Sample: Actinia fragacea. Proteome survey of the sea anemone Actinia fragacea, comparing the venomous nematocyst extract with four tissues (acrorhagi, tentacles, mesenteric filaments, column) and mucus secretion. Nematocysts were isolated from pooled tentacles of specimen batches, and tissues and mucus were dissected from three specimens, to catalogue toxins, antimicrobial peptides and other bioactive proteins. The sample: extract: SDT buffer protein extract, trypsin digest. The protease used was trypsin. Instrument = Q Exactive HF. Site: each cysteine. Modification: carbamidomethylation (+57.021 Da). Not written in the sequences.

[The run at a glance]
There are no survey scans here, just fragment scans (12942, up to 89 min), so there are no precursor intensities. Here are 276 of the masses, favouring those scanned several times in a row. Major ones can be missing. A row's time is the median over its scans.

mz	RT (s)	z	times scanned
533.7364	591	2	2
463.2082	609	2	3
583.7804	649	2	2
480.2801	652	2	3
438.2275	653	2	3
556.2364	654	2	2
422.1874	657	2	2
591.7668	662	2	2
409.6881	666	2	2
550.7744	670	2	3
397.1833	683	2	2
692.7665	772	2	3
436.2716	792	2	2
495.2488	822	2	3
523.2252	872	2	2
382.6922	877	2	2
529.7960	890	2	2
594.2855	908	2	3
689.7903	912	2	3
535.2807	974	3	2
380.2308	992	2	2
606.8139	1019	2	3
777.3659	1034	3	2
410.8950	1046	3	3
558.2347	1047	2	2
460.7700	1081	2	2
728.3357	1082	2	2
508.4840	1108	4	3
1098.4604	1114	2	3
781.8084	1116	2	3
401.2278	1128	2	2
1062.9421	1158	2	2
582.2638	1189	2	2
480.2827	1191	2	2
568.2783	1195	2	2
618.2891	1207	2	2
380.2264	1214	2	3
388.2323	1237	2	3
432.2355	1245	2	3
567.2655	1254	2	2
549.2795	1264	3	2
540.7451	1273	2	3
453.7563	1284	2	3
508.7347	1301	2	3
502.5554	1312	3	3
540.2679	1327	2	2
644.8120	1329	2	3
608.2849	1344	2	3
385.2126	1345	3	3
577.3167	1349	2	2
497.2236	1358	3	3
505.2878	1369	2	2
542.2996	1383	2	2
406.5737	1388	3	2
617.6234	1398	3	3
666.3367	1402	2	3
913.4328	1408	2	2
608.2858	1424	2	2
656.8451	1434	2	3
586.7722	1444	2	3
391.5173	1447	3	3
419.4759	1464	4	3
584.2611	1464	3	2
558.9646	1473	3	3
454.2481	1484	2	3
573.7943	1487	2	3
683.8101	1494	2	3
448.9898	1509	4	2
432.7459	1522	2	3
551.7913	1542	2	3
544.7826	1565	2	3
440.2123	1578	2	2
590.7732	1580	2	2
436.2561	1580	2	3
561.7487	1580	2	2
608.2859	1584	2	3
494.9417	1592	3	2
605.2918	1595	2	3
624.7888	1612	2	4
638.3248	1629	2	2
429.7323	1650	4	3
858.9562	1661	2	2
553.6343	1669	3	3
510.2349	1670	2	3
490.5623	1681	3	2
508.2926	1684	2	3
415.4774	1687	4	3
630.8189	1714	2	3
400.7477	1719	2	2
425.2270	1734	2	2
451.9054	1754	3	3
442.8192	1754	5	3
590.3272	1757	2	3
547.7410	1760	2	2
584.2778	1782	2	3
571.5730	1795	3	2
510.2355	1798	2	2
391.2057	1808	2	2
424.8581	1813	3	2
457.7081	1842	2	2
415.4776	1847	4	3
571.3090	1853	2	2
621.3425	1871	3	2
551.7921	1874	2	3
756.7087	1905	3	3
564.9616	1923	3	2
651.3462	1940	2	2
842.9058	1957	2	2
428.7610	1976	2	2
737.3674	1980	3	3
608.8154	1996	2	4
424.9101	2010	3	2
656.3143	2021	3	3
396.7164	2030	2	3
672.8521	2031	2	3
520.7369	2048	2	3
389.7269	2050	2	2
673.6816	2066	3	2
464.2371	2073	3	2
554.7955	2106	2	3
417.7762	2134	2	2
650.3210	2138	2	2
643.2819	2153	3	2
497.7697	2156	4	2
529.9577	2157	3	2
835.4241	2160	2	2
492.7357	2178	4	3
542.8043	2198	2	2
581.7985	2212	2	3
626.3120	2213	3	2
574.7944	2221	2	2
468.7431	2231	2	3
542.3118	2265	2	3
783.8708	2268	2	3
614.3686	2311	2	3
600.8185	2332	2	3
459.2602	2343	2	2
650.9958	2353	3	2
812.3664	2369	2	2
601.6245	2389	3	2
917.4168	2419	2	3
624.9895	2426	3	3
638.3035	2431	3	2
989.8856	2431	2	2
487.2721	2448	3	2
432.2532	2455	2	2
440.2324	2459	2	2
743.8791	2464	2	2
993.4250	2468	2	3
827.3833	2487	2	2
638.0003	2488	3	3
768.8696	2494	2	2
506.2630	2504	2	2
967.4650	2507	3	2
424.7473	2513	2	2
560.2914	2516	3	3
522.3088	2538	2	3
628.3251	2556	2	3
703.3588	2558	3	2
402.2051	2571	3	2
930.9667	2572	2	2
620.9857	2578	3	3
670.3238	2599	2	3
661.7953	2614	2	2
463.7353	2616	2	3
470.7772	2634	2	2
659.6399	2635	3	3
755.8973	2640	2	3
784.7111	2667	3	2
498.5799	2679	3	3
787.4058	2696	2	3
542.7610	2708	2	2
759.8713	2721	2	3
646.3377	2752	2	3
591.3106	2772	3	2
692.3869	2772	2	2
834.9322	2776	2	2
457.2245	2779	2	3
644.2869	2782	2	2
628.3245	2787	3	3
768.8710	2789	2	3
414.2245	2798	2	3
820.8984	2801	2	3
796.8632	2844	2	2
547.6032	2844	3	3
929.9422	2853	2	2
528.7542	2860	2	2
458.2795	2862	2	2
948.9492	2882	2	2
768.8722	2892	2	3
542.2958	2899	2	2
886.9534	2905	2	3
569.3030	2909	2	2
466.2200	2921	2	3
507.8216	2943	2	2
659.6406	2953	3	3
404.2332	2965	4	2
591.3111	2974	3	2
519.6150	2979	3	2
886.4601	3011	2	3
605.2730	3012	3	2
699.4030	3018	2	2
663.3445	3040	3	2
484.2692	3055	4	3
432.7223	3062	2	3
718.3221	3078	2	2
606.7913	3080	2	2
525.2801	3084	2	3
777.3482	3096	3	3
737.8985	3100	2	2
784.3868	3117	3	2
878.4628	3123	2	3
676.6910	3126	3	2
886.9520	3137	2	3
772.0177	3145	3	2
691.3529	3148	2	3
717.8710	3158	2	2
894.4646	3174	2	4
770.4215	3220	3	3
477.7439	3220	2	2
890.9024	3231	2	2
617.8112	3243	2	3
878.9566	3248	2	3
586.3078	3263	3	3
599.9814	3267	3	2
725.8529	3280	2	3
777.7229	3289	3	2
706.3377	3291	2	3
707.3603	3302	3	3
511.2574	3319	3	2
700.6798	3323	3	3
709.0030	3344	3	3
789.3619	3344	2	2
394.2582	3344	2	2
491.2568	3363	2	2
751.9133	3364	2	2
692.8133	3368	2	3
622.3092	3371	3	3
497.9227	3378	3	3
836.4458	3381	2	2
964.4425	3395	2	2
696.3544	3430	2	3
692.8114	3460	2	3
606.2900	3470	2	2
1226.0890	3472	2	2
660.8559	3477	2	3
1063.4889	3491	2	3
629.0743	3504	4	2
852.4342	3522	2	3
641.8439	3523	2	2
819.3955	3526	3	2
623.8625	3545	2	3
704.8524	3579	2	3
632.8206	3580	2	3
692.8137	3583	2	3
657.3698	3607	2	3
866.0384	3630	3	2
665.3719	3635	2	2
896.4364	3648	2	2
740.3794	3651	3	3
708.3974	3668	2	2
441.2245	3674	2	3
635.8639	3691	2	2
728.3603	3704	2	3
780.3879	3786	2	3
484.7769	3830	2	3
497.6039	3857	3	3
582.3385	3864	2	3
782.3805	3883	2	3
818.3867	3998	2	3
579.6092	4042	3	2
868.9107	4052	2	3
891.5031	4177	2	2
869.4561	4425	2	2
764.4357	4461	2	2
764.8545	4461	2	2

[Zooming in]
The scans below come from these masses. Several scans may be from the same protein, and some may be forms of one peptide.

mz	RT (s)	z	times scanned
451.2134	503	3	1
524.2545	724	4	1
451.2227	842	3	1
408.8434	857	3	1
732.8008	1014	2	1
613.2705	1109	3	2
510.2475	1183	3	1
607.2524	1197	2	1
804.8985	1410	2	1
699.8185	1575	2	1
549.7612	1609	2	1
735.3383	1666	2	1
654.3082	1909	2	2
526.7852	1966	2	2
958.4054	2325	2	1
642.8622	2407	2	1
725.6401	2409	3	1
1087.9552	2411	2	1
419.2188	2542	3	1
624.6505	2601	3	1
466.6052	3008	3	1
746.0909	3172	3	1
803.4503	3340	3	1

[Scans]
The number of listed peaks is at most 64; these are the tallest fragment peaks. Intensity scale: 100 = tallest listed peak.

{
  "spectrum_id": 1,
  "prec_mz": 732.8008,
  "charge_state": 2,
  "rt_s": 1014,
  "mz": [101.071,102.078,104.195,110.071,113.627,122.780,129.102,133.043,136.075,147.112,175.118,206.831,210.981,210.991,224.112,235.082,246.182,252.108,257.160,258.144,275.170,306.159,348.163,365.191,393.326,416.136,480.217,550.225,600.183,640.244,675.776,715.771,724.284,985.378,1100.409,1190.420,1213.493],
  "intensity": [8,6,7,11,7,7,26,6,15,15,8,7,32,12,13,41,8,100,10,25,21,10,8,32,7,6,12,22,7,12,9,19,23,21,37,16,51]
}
Suggested sequence: NHLDCFQCDQK
Chance of being right: 99%
From: Uncharacterized protein LOC116303960 (LOC116303960, A0A6P8IT64, Actinia tenebrosa)
Annotated peaks:
  147.112 y1
  275.170 y2
  550.225 y4
  985.378 y7
  1100.409 y8
  1213.493 y9
  675.776 y10^2
  252.108 b2
  365.191 b3
  480.217 b4
  640.244 b5
  1190.420 b9
  129.102 y1-18
  257.160 y2-18
  258.144 y2-17
  235.082 b2-17
  348.163 b3-17
  224.112 a2
  724.284 parent-17^2
  101.071 Imm-Q
  110.071 Imm-H
  133.043 Imm-C(cam)

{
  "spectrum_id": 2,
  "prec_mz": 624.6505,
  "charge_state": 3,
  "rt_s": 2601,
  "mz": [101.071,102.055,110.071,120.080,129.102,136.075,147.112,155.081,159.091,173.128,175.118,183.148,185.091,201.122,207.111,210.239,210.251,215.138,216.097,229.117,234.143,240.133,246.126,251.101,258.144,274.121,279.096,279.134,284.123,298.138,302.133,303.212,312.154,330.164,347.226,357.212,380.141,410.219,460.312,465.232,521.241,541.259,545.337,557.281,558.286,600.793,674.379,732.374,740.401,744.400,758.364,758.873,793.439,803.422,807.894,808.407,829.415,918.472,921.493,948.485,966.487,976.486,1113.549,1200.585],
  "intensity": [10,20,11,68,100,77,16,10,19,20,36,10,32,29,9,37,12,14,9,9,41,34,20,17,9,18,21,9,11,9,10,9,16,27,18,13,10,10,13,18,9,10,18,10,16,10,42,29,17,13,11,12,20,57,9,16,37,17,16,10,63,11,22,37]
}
Suggested sequence: no reliable match

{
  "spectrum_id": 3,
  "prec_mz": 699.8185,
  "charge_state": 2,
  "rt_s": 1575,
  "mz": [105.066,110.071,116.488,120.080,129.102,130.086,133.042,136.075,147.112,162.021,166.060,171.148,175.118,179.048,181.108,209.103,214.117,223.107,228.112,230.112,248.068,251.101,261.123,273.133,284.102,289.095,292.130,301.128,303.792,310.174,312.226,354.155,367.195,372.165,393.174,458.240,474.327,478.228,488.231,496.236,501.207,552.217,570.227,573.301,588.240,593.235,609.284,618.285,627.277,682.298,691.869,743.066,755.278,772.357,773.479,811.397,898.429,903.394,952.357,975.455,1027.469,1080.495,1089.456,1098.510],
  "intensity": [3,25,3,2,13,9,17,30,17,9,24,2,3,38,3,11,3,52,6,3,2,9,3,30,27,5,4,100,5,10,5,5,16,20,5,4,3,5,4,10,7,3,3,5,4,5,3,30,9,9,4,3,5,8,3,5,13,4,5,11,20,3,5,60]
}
Suggested sequence: YHAESIAMEGYK
Chance of being right: 99%
From: Cysteine and glycine-rich protein 1-like (LOC116306377, A0A6P8IYN5, Actinia tenebrosa)
Annotated peaks:
  147.112 y1
  310.174 y2
  367.195 y3
  496.236 y4
  627.277 y5
  811.397 y7
  898.429 y8
  1027.469 y9
  1098.510 y10
  618.285 y11^2
  301.128 b2
  372.165 b3
  501.207 b4
  588.240 b5
  772.357 b7
  903.394 b8
  1089.456 b10
  129.102 y1-18
  130.086 y1-17
  478.228 y4-18
  1080.495 y10-18
  609.284 y11-18^2
  354.155 b3-18
  570.227 b5-18
  273.133 a2
  181.108 int. HA-28
  209.103 int. HA
  110.071 Imm-H
  136.075 Imm-Y

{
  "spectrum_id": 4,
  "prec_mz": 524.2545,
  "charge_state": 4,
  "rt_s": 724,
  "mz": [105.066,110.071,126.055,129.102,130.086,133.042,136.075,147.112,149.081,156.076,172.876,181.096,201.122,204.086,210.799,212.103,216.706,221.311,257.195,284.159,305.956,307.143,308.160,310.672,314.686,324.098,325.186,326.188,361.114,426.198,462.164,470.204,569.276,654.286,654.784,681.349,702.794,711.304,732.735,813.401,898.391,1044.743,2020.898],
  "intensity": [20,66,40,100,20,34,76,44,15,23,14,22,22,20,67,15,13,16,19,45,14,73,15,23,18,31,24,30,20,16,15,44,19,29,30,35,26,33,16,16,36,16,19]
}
Suggested sequence: KKLDSTNANSHEGE(me)VYCK
Chance of being right: 20%
Next best: KKLDSTNANSHE(me)GEVYCK (20%)
From: Cysteine and glycine-rich protein 1-like (LOC116306377, A0A6P8IYN5, Actinia tenebrosa), if the peptide is right
Annotated peaks (best match):
  147.112 y1
  307.143 y2
  470.204 y3
  569.276 y4
  898.391 y7
  654.286 y11^2
  711.304 y12^2
  257.195 b2
  129.102 b2^2
  130.086 y1-17
  702.794 y12-17^2
  324.098 int. YC
  110.071 Imm-H
  133.042 Imm-C(cam)
  136.075 Imm-Y
  654.784 y11^2 13C

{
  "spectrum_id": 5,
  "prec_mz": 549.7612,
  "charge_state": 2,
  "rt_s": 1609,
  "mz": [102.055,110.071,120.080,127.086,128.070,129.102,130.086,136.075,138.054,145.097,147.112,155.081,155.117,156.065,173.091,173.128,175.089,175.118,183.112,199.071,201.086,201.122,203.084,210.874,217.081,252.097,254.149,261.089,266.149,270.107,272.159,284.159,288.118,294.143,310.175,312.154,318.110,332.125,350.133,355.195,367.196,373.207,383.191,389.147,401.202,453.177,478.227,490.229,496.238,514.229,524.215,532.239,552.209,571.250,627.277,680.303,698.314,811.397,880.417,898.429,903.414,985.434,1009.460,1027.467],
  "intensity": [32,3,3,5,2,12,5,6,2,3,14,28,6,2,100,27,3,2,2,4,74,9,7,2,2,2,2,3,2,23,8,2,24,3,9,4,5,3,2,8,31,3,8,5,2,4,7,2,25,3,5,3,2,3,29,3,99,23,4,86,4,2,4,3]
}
Compared with scan 3, this peptide measures about 300.11 Da lighter. Recurring here: scan 3's y1, y2, y3, y4, y5, y7, y8 and y9. Shifted by that mass: scan 3's b4 to 201.086 (b2 here), b5 to 288.118 (b3 here).
Suggested sequence: AESIAMEGYK
Chance of being right: 99%
From: Cysteine and glycine-rich protein 1-like (LOC116306377, A0A6P8IYN5, Actinia tenebrosa)
Annotated peaks:
  147.112 y1
  310.175 y2
  367.196 y3
  496.238 y4
  627.277 y5
  698.314 y6
  811.397 y7
  898.429 y8
  1027.467 y9
  201.086 b2
  288.118 b3
  401.202 b4
  129.102 y1-18
  130.086 y1-17
  478.227 y4-18
  680.303 y6-18
  880.417 y8-18
  1009.460 y9-18
  270.107 b3-18
  383.191 b4-18
  173.091 a2
  373.207 a4
  173.128 int. SI-28
  175.089 int. AM-28
  183.112 int. SI-18
  199.071 int. ES-18
  201.122 int. SI
  203.084 int. AM
  217.081 int. ES
  254.149 int. SIA-18
  261.089 int. ME
  272.159 int. SIA
  318.110 int. MEG
  332.125 int. AME
  350.133 int. EGY
  389.147 int. AMEG
  102.055 Imm-E
  136.075 Imm-Y

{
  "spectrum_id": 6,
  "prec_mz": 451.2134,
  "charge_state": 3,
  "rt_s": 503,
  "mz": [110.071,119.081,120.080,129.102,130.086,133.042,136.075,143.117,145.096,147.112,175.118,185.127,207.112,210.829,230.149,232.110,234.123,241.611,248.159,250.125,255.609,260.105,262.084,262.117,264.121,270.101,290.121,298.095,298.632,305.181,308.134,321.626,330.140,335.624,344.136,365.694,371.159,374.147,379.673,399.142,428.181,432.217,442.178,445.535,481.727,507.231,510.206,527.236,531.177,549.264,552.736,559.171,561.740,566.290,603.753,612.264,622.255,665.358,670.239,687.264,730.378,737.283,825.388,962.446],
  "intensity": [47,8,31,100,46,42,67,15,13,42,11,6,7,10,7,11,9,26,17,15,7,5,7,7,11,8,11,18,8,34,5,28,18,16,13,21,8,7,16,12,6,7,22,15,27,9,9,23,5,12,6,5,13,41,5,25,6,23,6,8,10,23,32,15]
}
Suggested sequence: KTCHCVNFGTK
Chance of being right: 99%
From: Cysteine and glycine-rich protein 1-like (LOC116306377, A0A6P8IYN5, Actinia tenebrosa)
Annotated peaks:
  147.112 y1
  248.159 y2
  305.181 y3
  566.290 y5
  665.358 y6
  825.388 y7
  962.446 y8
  481.727 y8^2
  561.740 y9^2
  612.264 y10^2
  230.149 b2
  527.236 b4
  264.121 b4^2
  687.264 b5
  344.136 b5^2
  552.736 b9^2
  129.102 y1-18
  130.086 y1-17
  549.264 y5-17
  603.753 y10-17^2
  510.206 b4-17
  255.609 b4-17^2
  670.239 b5-17
  335.624 b5-17^2
  442.178 b7-17^2
  445.535 parent-17^3
  232.110 int. CV-28
  234.123 int. NF-28
  260.105 int. CV
  262.084 int. TC
  262.117 int. NF
  270.101 int. CH-28
  298.095 int. CH
  374.147 int. CVN
  399.142 int. TCH
  559.171 int. TCHC
  110.071 Imm-H
  120.080 Imm-F
  133.042 Imm-C(cam)

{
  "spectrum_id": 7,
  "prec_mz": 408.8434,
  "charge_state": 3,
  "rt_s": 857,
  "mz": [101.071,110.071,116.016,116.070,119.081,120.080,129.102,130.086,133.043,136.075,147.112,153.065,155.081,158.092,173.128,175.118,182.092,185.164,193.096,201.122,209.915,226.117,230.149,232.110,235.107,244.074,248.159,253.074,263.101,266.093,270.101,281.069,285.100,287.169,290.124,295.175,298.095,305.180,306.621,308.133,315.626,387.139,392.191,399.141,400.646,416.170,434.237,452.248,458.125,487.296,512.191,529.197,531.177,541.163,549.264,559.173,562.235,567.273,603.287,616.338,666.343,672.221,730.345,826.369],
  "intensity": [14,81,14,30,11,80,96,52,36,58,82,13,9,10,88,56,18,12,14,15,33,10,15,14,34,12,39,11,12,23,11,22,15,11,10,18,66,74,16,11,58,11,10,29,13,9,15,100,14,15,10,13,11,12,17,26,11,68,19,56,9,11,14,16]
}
Against scan 6, this peptide measures about 127.11 Da lighter. The peaks in common include scan 6's y1, y2 and y3.
Suggested sequence: TCHCVN(deam)FGTK
Chance of being right: 99%
From: Cysteine and glycine-rich protein 1-like (LOC116306377, A0A6P8IYN5, Actinia tenebrosa)
Annotated peaks:
  147.112 y1
  248.159 y2
  305.180 y3
  452.248 y4
  567.273 y5
  666.343 y6
  826.369 y7
  562.235 y9^2
  399.141 b3
  559.173 b4
  387.139 b6^2
  129.102 y1-18
  130.086 y1-17
  230.149 y2-18
  116.070 y2-17^2
  287.169 y3-18
  434.237 y4-18
  549.264 y5-18
  244.074 b2-18
  541.163 b4-18
  531.177 a4
  235.107 int. N(deam)F-28
  263.101 int. N(deam)F
  270.101 int. CH-28
  298.095 int. CH
  458.125 int. CHC
  512.191 int. HCVN(deam)
  110.071 Imm-H
  120.080 Imm-F
  133.043 Imm-C(cam)

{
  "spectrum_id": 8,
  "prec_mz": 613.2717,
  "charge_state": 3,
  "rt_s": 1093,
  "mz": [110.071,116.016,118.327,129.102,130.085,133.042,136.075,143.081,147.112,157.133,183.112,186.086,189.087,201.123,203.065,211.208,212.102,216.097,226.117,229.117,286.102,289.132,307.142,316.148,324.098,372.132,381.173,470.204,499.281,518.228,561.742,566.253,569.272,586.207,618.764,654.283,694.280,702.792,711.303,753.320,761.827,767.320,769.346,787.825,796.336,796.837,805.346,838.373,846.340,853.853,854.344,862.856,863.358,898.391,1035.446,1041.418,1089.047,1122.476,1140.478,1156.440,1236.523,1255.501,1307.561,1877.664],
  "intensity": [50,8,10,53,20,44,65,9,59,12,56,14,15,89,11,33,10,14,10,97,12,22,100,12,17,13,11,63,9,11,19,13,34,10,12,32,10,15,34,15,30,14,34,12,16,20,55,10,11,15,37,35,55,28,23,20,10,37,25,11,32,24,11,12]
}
Suggested sequence: LDSTNANSHEGE(me)VYCK
Chance of being right: 80%
Next best: LDSTNANSHE(me)GEVYCK (5%)
From: Cysteine and glycine-rich protein 1-like (LOC116306377, A0A6P8IYN5, Actinia tenebrosa)
Annotated peaks (best match):
  147.112 y1
  307.142 y2
  470.204 y3
  569.272 y4
  769.346 y6
  898.391 y7
  1035.446 y8
  518.228 y8^2
  1122.476 y9
  561.742 y9^2
  1236.523 y10
  618.764 y10^2
  1307.561 y11
  654.283 y11^2
  711.303 y12^2
  761.827 y13^2
  805.346 y14^2
  862.856 y15^2
  229.117 b2
  316.148 b3
  846.340 b15^2
  129.102 y1-18
  130.085 y1-17
  289.132 y2-18
  702.792 y12-17^2
  753.320 y13-17^2
  796.336 y14-18^2
  796.837 y14-17^2
  853.853 y15-18^2
  854.344 y15-17^2
  201.123 a2
  186.086 int. NA
  189.087 int. ST
  203.065 int. DS
  216.097 int. TN
  324.098 int. YC
  110.071 Imm-H
  133.042 Imm-C(cam)
  136.075 Imm-Y
  863.358 y15^2 13C

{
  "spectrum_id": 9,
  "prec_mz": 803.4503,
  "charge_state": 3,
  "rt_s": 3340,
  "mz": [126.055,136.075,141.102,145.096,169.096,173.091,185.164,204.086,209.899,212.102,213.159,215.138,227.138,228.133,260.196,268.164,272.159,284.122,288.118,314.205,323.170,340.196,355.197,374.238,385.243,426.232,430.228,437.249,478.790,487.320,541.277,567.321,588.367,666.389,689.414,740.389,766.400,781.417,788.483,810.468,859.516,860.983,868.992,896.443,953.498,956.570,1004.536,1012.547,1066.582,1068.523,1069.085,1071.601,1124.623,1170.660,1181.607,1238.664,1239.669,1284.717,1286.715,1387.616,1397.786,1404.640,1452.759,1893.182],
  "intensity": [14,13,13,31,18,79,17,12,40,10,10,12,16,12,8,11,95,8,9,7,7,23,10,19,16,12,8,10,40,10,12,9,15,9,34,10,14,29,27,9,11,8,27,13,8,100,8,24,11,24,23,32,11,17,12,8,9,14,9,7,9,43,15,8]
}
Suggested sequence: TAVITADPNKLNVDPAVTTINIK
Chance of being right: 99%
From: Uncharacterized protein LOC116303960 (LOC116303960, A0A6P8IT64, Actinia tenebrosa)
Annotated peaks:
  260.196 y2
  374.238 y3
  487.320 y4
  588.367 y5
  689.414 y6
  788.483 y7
  859.516 y8
  956.570 y9
  478.790 y9^2
  1071.601 y10
  1170.660 y11
  1284.717 y12
  1397.786 y13
  868.992 y16^2
  1012.547 y19^2
  1069.085 y20^2
  173.091 b2
  272.159 b3
  385.243 b4
  1124.623 b11
  1238.664 b12
  1452.759 b14
  766.400 b15-18^2
  145.096 a2
  141.102 int. PA-28
  169.096 int. PA
  185.164 int. VI-28
  212.102 int. PN
  213.159 int. VI
  215.138 int. IT
  228.133 int. LN
  268.164 int. PAV
  284.122 int. ADP
  288.118 int. TAD
  314.205 int. VIT
  340.196 int. PNK
  430.228 int. TTIN
  567.321 int. PNKLN
  666.389 int. PNKLNV
  1239.669 b12 13C

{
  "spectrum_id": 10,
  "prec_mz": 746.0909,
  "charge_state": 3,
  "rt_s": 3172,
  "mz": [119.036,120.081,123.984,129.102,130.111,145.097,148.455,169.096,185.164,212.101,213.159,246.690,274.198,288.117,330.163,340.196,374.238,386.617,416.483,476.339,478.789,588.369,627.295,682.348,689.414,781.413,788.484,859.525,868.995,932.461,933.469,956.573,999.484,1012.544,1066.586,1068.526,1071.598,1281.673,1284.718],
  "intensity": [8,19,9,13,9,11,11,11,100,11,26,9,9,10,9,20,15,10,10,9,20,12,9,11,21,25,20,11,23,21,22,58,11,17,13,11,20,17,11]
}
Relative to scan 9, the neutral mass is about 172.08 Da lighter. Recurring here: scan 9's y7, y8, y9, y9^2, y10, y12, y16^2 and y19^2. Shifted by that mass: that scan's b4 to 213.159 (b2 here), b12 to 1066.586 (b10 here).
Suggested sequence: VITADPNKLNVDPAVTTINIK
Chance of being right: 99%
From: Uncharacterized protein LOC116303960 (LOC116303960, A0A6P8IT64, Actinia tenebrosa)
Annotated peaks:
  374.238 y3
  588.369 y5
  689.414 y6
  788.484 y7
  859.525 y8
  956.573 y9
  478.789 y9^2
  1071.598 y10
  1284.718 y12
  868.995 y16^2
  1012.544 y19^2
  213.159 b2
  1066.586 b10
  129.102 y1-18
  185.164 a2
  169.096 int. PA
  212.101 int. PN
  288.117 int. TAD
  340.196 int. PNK

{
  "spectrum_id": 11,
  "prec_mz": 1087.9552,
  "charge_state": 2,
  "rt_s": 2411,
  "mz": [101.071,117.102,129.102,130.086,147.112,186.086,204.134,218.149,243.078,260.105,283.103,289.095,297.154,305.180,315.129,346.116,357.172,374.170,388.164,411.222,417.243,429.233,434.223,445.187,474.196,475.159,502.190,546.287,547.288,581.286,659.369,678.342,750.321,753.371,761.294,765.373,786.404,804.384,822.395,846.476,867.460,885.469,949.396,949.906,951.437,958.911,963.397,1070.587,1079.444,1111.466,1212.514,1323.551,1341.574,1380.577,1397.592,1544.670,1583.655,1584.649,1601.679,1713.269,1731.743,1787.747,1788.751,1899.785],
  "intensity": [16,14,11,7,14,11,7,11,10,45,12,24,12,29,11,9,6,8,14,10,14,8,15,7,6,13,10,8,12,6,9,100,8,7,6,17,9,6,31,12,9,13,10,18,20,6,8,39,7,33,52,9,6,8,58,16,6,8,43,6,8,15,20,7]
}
Suggested sequence: VCQGEGFGQTCEGSPFESAK
Chance of being right: 99%
From: Uncharacterized protein LOC116303960 (LOC116303960, A0A6P8IT64, Actinia tenebrosa)
Annotated peaks:
  147.112 y1
  218.149 y2
  305.180 y3
  434.223 y4
  581.286 y5
  678.342 y6
  765.373 y7
  822.395 y8
  951.437 y9
  1111.466 y10
  1212.514 y11
  1397.592 y13
  1544.670 y14
  1601.679 y15
  1787.747 y17
  260.105 b2
  388.164 b3
  445.187 b4
  963.397 b9
  129.102 y1-18
  130.086 y1-17
  804.384 y8-18
  1323.551 y12-17
  1380.577 y13-17
  1584.649 y15-17
  949.396 y18-18^2
  761.294 b7-17
  1079.444 parent-17^2
  186.086 int. QG
  289.095 int. CQ
  315.129 int. QGE
  346.116 int. CQG
  374.170 int. PFE
  475.159 int. CQGE
  101.071 Imm-Q
  949.906 y18-18^2 13C
  1788.751 y17 13C

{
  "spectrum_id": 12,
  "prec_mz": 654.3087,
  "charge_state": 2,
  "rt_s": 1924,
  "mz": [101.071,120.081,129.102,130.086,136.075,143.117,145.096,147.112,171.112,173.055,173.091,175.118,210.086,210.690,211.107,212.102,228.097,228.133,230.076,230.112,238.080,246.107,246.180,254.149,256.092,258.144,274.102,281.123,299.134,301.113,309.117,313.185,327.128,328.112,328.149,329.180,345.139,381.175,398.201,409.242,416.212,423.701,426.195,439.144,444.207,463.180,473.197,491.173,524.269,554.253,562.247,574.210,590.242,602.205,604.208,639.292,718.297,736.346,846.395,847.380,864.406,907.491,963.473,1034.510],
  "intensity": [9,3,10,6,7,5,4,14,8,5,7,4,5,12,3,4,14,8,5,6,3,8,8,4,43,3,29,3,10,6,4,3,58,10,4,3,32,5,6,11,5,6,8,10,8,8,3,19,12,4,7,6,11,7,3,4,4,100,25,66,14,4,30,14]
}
Suggested sequence: DGTAVQPDDYVK
Chance of being right: 99%
From: Uncharacterized protein LOC116303960 (LOC116303960, A0A6P8IT64, Actinia tenebrosa)
Annotated peaks:
  147.112 y1
  246.180 y2
  409.242 y3
  524.269 y4
  639.292 y5
  736.346 y6
  864.406 y7
  963.473 y8
  1034.510 y9
  173.055 b2
  274.102 b3
  345.139 b4
  444.207 b5
  129.102 y1-18
  130.086 y1-17
  846.395 y7-18
  847.380 y7-17
  423.701 y7-18^2
  256.092 b3-18
  327.128 b4-18
  426.195 b5-18
  554.253 b6-18
  246.107 a3
  416.212 a5
  143.117 int. AV-28
  145.096 int. TA-28
  171.112 int. AV
  173.091 int. TA
  212.102 int. GTA-18
  228.133 int. VQ
  230.112 int. GTA
  328.112 int. PDD
  329.180 int. GTAV
  491.173 int. PDDY
  590.242 int. PDDYV
  101.071 Imm-Q
  136.075 Imm-Y

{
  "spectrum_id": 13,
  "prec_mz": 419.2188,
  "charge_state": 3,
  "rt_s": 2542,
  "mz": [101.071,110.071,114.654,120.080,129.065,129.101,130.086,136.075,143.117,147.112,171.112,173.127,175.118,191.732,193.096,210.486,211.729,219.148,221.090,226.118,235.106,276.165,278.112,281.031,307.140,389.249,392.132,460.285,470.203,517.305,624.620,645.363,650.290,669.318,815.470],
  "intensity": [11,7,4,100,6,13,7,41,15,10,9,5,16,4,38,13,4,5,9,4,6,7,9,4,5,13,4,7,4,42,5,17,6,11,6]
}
Suggested sequence: GYGYGLGAGALTR
Chance of being right: 99%
From: Cysteine and glycine-rich protein 1-like (LOC116306377, A0A6P8IYN5, Actinia tenebrosa)
Annotated peaks:
  175.118 y1
  276.165 y2
  389.249 y3
  460.285 y4
  517.305 y5
  645.363 y7
  815.470 y9
  221.090 b2
  278.112 b3
  650.290 b7-18
  193.096 a2
  101.071 int. GA-28
  129.065 int. GA
  143.117 int. GL-28
  171.112 int. GL
  136.075 Imm-Y

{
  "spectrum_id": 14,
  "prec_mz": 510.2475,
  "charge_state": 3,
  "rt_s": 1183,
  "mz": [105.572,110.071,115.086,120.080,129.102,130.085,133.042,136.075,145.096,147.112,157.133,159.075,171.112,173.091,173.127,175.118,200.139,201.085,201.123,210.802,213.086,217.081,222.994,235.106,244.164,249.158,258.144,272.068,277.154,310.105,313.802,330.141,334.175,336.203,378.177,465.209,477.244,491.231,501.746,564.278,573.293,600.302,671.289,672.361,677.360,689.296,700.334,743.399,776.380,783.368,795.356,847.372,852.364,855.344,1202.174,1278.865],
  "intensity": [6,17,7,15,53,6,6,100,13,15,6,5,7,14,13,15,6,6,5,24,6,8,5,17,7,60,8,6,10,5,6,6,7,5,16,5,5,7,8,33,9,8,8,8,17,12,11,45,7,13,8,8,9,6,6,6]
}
Suggested sequence: KGQCQSYISVCAK
Chance of being right: 98%
From: a variant or close relative of Uncharacterized protein LOC116303960 (LOC116303960, A0A6P8IT64, Actinia tenebrosa)
Annotated peaks:
  147.112 y1
  378.177 y3
  477.244 y4
  564.278 y5
  677.360 y6
  689.296 b6
  852.364 b7
  129.102 y1-18
  130.085 y1-17
  200.139 y2-18
  201.123 y2-17
  671.289 b6-18
  133.042 Imm-C(cam)
  136.075 Imm-Y

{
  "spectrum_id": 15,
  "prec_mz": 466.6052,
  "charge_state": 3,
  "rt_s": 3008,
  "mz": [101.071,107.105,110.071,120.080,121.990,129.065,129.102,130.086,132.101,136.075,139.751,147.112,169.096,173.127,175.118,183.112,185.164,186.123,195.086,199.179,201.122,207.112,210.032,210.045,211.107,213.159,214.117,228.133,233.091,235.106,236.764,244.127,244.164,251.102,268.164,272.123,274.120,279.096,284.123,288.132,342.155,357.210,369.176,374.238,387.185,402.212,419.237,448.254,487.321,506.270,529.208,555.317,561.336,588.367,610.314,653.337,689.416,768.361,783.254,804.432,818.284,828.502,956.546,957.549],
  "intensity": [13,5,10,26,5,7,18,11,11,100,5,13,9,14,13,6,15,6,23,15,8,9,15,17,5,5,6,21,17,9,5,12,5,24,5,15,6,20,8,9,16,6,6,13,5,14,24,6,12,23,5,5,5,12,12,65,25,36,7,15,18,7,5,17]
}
Compared with scan 10, the neutral mass is about 838.46 Da lighter. Shared peaks include that scan's y3, y5 and y6. Shifted by that mass: scan 10's b10 to 228.133 (b2 here).
Suggested sequence: LNVDPAVTTINIK
Chance of being right: 90%
From: Uncharacterized protein LOC116303960 (LOC116303960, A0A6P8IT64, Actinia tenebrosa)
Annotated peaks:
  147.112 y1
  374.238 y3
  487.321 y4
  244.164 y4^2
  588.367 y5
  689.416 y6
  228.133 b2
  610.314 b6
  129.102 y1-18
  130.086 y1-17
  357.210 y3-17
  211.107 b2-17

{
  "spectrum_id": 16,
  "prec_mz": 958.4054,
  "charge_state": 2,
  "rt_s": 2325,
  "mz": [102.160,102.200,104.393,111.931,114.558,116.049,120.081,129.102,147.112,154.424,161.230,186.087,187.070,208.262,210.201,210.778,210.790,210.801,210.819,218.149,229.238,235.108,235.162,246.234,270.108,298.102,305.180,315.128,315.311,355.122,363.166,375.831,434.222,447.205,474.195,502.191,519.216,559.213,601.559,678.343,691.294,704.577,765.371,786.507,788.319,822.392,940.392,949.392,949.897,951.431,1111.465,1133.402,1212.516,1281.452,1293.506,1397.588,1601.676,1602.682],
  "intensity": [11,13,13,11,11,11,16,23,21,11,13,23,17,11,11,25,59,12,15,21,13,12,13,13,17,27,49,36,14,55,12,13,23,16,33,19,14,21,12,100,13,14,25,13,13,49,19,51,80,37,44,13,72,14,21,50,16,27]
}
Compared with scan 11, this peptide measures about 259.10 Da lighter. Shared peaks include scan 11's y6, y7, y8, y9, y10, y11, y13 and y15. Shifted by that mass: scan 11's b4 to 186.087 (b2 here).
Suggested sequence: QGEGFGQTCEGSPFESAK
Chance of being right: 90%
From: Uncharacterized protein LOC116303960 (LOC116303960, A0A6P8IT64, Actinia tenebrosa)
Annotated peaks:
  147.112 y1
  218.149 y2
  305.180 y3
  434.222 y4
  678.343 y6
  765.371 y7
  822.392 y8
  951.431 y9
  1111.465 y10
  1212.516 y11
  1397.588 y13
  1601.676 y15
  186.087 b2
  315.128 b3
  519.216 b5
  129.102 y1-18
  298.102 b3-17
  355.122 b4-17
  502.191 b5-17
  559.213 b6-17
  788.319 b8-17
  949.392 parent-18^2
  949.897 parent-17^2
  187.070 int. GE
  120.081 Imm-F
  1602.682 y15 13C

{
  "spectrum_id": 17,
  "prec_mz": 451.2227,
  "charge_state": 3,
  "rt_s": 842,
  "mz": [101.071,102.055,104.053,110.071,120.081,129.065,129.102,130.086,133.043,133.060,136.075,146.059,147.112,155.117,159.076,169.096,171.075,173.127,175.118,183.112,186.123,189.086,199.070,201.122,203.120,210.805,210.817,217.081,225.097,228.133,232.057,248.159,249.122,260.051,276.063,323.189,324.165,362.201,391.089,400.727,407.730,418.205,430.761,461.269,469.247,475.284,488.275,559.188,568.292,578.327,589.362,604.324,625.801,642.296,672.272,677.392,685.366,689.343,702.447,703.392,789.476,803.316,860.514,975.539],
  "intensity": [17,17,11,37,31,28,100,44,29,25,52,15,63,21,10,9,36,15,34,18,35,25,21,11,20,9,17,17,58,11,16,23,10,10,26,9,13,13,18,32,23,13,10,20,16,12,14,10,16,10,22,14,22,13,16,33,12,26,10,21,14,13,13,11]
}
Suggested sequence: TDCDASIKVNTK
Chance of being right: 99%
From: Uncharacterized protein LOC116303960 (LOC116303960, A0A6P8IT64, Actinia tenebrosa)
Annotated peaks:
  147.112 y1
  248.159 y2
  362.201 y3
  461.269 y4
  589.362 y5
  702.447 y6
  789.476 y7
  860.514 y8
  430.761 y8^2
  975.539 y9
  488.275 y9^2
  568.292 y10^2
  625.801 y11^2
  217.081 b2
  129.102 y1-18
  130.086 y1-17
  199.070 b2-18
  189.086 a2
  391.089 int. DCD
  133.043 Imm-C(cam)

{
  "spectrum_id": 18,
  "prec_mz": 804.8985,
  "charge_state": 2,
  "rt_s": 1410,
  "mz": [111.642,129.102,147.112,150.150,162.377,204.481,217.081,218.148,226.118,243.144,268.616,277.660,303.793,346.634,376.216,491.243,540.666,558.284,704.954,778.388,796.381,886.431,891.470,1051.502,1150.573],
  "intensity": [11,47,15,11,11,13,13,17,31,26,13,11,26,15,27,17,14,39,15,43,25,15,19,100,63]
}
Suggested sequence: DTNKVCISTVDGTAK
Chance of being right: 99%
From: Uncharacterized protein LOC116303960 (LOC116303960, A0A6P8IT64, Actinia tenebrosa)
Annotated peaks:
  147.112 y1
  218.148 y2
  376.216 y4
  491.243 y5
  778.388 y8
  891.470 y9
  1051.502 y10
  1150.573 y11
  217.081 b2
  558.284 b5
  129.102 y1-18
  796.381 parent-17^2
  243.144 int. NK

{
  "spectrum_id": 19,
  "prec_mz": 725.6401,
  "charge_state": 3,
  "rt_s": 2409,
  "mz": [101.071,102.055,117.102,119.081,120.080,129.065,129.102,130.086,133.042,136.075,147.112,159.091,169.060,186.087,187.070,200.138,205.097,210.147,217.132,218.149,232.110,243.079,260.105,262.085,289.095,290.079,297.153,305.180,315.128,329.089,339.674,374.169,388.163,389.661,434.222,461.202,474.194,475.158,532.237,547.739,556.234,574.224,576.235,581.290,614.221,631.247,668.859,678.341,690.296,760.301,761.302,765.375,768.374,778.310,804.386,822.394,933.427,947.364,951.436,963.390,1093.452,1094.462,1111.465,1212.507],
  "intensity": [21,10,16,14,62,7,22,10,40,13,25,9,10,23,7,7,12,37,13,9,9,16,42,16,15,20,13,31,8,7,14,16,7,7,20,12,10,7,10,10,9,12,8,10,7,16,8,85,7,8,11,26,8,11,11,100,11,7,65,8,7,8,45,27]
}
Same neutral mass as scan 11, at another charge and at about the same time. Shared peaks include scan 11's y4, y5, y6, y7, y8, y9, y10 and y11.
Suggested sequence: VCQGEGFGQTCEGSPFESAK
Chance of being right: 99%
From: Uncharacterized protein LOC116303960 (LOC116303960, A0A6P8IT64, Actinia tenebrosa)
Annotated peaks:
  147.112 y1
  218.149 y2
  305.180 y3
  434.222 y4
  581.290 y5
  678.341 y6
  339.674 y6^2
  765.375 y7
  822.394 y8
  951.436 y9
  1111.465 y10
  556.234 y10^2
  1212.507 y11
  260.105 b2
  388.163 b3
  574.224 b5
  631.247 b6
  778.310 b7
  963.390 b9
  129.102 y1-18
  130.086 y1-17
  200.138 y2-18
  804.386 y8-18
  933.427 y9-18
  1093.452 y10-18
  690.296 y13-18^2
  614.221 b6-17
  760.301 b7-18
  232.110 a2
  169.060 int. GE-18
  186.087 int. QG
  187.070 int. GE
  205.097 int. GF
  262.085 int. TC
  289.095 int. CQ
  290.079 int. CE
  315.128 int. QGE
  374.169 int. PFE
  461.202 int. SPFE
  475.158 int. CQGE
  532.237 int. PFESA
  101.071 Imm-Q
  102.055 Imm-E
  120.080 Imm-F
  133.042 Imm-C(cam)
  1094.462 y10-18 13C

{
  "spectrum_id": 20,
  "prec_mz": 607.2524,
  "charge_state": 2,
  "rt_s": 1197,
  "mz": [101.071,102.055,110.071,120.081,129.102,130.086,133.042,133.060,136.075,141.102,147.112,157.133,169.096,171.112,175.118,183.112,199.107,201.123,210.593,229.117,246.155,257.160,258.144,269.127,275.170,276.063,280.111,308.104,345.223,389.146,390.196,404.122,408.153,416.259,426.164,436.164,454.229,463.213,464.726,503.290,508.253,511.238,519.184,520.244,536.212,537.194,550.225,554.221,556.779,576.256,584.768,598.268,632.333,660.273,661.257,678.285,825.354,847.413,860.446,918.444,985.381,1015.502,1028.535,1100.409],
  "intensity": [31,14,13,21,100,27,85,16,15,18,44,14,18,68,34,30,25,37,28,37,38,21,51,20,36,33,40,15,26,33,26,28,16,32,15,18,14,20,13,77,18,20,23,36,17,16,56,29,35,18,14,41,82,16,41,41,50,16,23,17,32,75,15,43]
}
Against scan 1, this peptide measures about 251.10 Da lighter. Shared peaks include scan 1's y1, y2, y4, y7 and y8. Shifted by that mass: scan 1's b4 to 229.117 (b2 here), b5 to 389.146 (b3 here).
Suggested sequence: LDCFQCDQK
Chance of being right: 99%
From: Uncharacterized protein LOC116303960 (LOC116303960, A0A6P8IT64, Actinia tenebrosa)
Annotated peaks:
  147.112 y1
  275.170 y2
  390.196 y3
  550.225 y4
  678.285 y5
  825.354 y6
  985.381 y7
  1100.409 y8
  229.117 b2
  389.146 b3
  536.212 b4
  129.102 y1-18
  130.086 y1-17
  257.160 y2-18
  258.144 y2-17
  660.273 y5-18
  661.257 y5-17
  201.123 a2
  404.122 int. QCD
  436.164 int. CFQ
  101.071 Imm-Q
  120.081 Imm-F
  133.042 Imm-C(cam)

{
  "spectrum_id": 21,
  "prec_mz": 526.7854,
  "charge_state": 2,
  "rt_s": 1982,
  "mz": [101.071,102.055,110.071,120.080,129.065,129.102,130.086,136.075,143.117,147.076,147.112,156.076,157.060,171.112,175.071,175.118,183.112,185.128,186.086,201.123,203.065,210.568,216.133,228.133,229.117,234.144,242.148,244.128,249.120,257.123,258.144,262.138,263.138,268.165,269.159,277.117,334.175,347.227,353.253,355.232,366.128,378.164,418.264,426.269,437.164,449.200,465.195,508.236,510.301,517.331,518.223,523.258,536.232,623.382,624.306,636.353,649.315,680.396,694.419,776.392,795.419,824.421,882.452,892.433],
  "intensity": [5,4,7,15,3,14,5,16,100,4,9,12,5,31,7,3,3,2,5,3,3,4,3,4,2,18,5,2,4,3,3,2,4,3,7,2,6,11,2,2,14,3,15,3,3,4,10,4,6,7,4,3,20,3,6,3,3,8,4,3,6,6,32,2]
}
Suggested sequence: AVSDYVAISK
Chance of being right: 99%
From: Uncharacterized protein LOC116303960 (LOC116303960, A0A6P8IT64, Actinia tenebrosa)
Annotated peaks:
  147.112 y1
  234.144 y2
  347.227 y3
  418.264 y4
  517.331 y5
  680.396 y6
  795.419 y7
  882.452 y8
  171.112 b2
  258.144 b3
  536.232 b5
  129.102 y1-18
  130.086 y1-17
  216.133 y2-18
  518.223 b5-18
  143.117 a2
  508.236 a5
  175.071 int. SD-28
  183.112 int. IS-18
  185.128 int. AI
  201.123 int. IS
  203.065 int. SD
  263.138 int. YV
  334.175 int. YVA
  366.128 int. SDY
  378.164 int. DYV
  449.200 int. DYVA
  465.195 int. VSDY
  136.075 Imm-Y

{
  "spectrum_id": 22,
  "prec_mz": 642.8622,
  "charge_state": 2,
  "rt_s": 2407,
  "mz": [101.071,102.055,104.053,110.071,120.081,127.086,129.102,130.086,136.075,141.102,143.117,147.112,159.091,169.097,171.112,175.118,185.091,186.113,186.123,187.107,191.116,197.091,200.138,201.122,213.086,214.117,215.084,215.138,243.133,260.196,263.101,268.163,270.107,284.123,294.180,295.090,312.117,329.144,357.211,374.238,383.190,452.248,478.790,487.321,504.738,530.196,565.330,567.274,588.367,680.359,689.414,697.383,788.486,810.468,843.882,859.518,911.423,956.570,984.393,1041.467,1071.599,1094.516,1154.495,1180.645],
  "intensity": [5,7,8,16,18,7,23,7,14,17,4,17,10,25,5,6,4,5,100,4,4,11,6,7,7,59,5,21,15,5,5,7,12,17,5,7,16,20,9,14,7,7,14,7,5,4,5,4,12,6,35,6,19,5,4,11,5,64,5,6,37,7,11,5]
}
Against scan 15, this peptide measures about 113.08 Da lighter. The peaks in common include scan 15's y1, y3, y4, y5 and y6.
Suggested sequence: NVDPAVTTINIK
Chance of being right: 99%
From: Uncharacterized protein LOC116303960 (LOC116303960, A0A6P8IT64, Actinia tenebrosa)
Annotated peaks:
  147.112 y1
  260.196 y2
  374.238 y3
  487.321 y4
  588.367 y5
  689.414 y6
  788.486 y7
  859.518 y8
  956.570 y9
  478.790 y9^2
  1071.599 y10
  214.117 b2
  329.144 b3
  129.102 y1-18
  130.086 y1-17
  357.211 y3-17
  197.091 b2-17
  312.117 b3-17
  186.123 a2
  141.102 int. PA-28
  143.117 int. AV-28
  169.097 int. PA
  171.112 int. AV
  185.091 int. DP-28
  201.122 int. VT
  213.086 int. DP
  215.138 int. TI
  268.163 int. PAV
  284.123 int. DPA
  383.190 int. VDPA

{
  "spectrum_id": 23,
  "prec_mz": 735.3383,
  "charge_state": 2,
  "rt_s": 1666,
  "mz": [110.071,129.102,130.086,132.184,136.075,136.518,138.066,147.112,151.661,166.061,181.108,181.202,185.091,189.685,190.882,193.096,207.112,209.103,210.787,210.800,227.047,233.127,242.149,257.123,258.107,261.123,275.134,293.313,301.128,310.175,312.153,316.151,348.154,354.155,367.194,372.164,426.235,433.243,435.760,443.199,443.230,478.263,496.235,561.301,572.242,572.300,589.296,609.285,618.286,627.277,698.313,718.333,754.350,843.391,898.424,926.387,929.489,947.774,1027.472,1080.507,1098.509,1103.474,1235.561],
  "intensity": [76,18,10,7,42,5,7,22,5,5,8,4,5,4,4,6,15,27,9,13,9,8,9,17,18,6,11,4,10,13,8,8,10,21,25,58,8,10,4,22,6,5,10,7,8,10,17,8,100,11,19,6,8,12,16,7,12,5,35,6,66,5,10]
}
Relative to scan 3, this peptide measures about 71.04 Da heavier. Shared peaks include that scan's y2, y3, y4, y5, y8, y9, y10 and y11^2. Moved by the same mass: scan 3's b2 to 372.164 (b3 here), b3 to 443.199 (b4 here), b4 to 572.242 (b5 here), b7 to 843.391 (b8 here).
Suggested sequence: AYHAESIAMEGYK
Chance of being right: 99%
From: Cysteine and glycine-rich protein 1-like (LOC116306377, A0A6P8IYN5, Actinia tenebrosa)
Annotated peaks:
  147.112 y1
  310.175 y2
  367.194 y3
  496.235 y4
  627.277 y5
  698.313 y6
  898.424 y8
  1027.472 y9
  1098.509 y10
  1235.561 y11
  618.286 y11^2
  372.164 b3
  443.199 b4
  572.242 b5
  843.391 b8
  1103.474 b10
  129.102 y1-18
  130.086 y1-17
  1080.507 y10-18
  609.285 y11-18^2
  354.155 b3-18
  754.350 b7-18
  207.112 a2
  181.108 int. HA-28
  209.103 int. HA
  301.128 int. YH
  110.071 Imm-H
  136.075 Imm-Y

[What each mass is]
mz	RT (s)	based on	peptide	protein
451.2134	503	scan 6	KTCHCVNFGTK	Cysteine and glycine-rich protein 1-like (A0A6P8IYN5)
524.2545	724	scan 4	KKLDSTNANSHEGE(me)VYCK (only a guess)	Cysteine and glycine-rich protein 1-like (A0A6P8IYN5), if the peptide is right
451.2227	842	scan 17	TDCDASIKVNTK	Uncharacterized protein LOC116303960 (A0A6P8IT64)
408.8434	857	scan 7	TCHCVN(deam)FGTK	Cysteine and glycine-rich protein 1-like (A0A6P8IYN5)
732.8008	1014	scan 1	NHLDCFQCDQK	Uncharacterized protein LOC116303960 (A0A6P8IT64)
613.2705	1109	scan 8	LDSTNANSHEGE(me)VYCK (site uncertain)	Cysteine and glycine-rich protein 1-like (A0A6P8IYN5)
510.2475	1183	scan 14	KGQCQSYISVCAK	a variant or close relative of Uncharacterized protein LOC116303960 (A0A6P8IT64)
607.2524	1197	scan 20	LDCFQCDQK	Uncharacterized protein LOC116303960 (A0A6P8IT64)
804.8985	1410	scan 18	DTNKVCISTVDGTAK	Uncharacterized protein LOC116303960 (A0A6P8IT64)
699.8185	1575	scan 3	YHAESIAMEGYK	Cysteine and glycine-rich protein 1-like (A0A6P8IYN5)
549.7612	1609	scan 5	AESIAMEGYK	Cysteine and glycine-rich protein 1-like (A0A6P8IYN5)
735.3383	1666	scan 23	AYHAESIAMEGYK	Cysteine and glycine-rich protein 1-like (A0A6P8IYN5)
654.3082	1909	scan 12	DGTAVQPDDYVK	Uncharacterized protein LOC116303960 (A0A6P8IT64)
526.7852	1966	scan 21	AVSDYVAISK	Uncharacterized protein LOC116303960 (A0A6P8IT64)
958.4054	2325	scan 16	QGEGFGQTCEGSPFESAK	Uncharacterized protein LOC116303960 (A0A6P8IT64)
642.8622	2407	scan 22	NVDPAVTTINIK	Uncharacterized protein LOC116303960 (A0A6P8IT64)
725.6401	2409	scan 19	VCQGEGFGQTCEGSPFESAK	Uncharacterized protein LOC116303960 (A0A6P8IT64)
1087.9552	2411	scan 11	VCQGEGFGQTCEGSPFESAK	Uncharacterized protein LOC116303960 (A0A6P8IT64)
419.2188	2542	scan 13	GYGYGLGAGALTR	Cysteine and glycine-rich protein 1-like (A0A6P8IYN5)
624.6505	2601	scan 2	unlabelled	-
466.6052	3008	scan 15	LNVDPAVTTINIK	Uncharacterized protein LOC116303960 (A0A6P8IT64)
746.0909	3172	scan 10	VITADPNKLNVDPAVTTINIK	Uncharacterized protein LOC116303960 (A0A6P8IT64)
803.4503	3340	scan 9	TAVITADPNKLNVDPAVTTINIK	Uncharacterized protein LOC116303960 (A0A6P8IT64)

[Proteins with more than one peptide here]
- Scans 1, 9, 10, 11, 12, 14, 15, 16, 17, 18, 19, 20, 21 and 22: 13 peptides of Uncharacterized protein LOC116303960 (LOC116303960, A0A6P8IT64, Actinia tenebrosa) or of its close relatives.
- Scans 3, 5, 6, 7, 8, 13 and 23: 7 peptides of Cysteine and glycine-rich protein 1-like (LOC116306377, A0A6P8IYN5, Actinia tenebrosa). These scans cover residues 23-35, 65-88 and 183-198 of its 223 residues. Scan 4 may belong here too.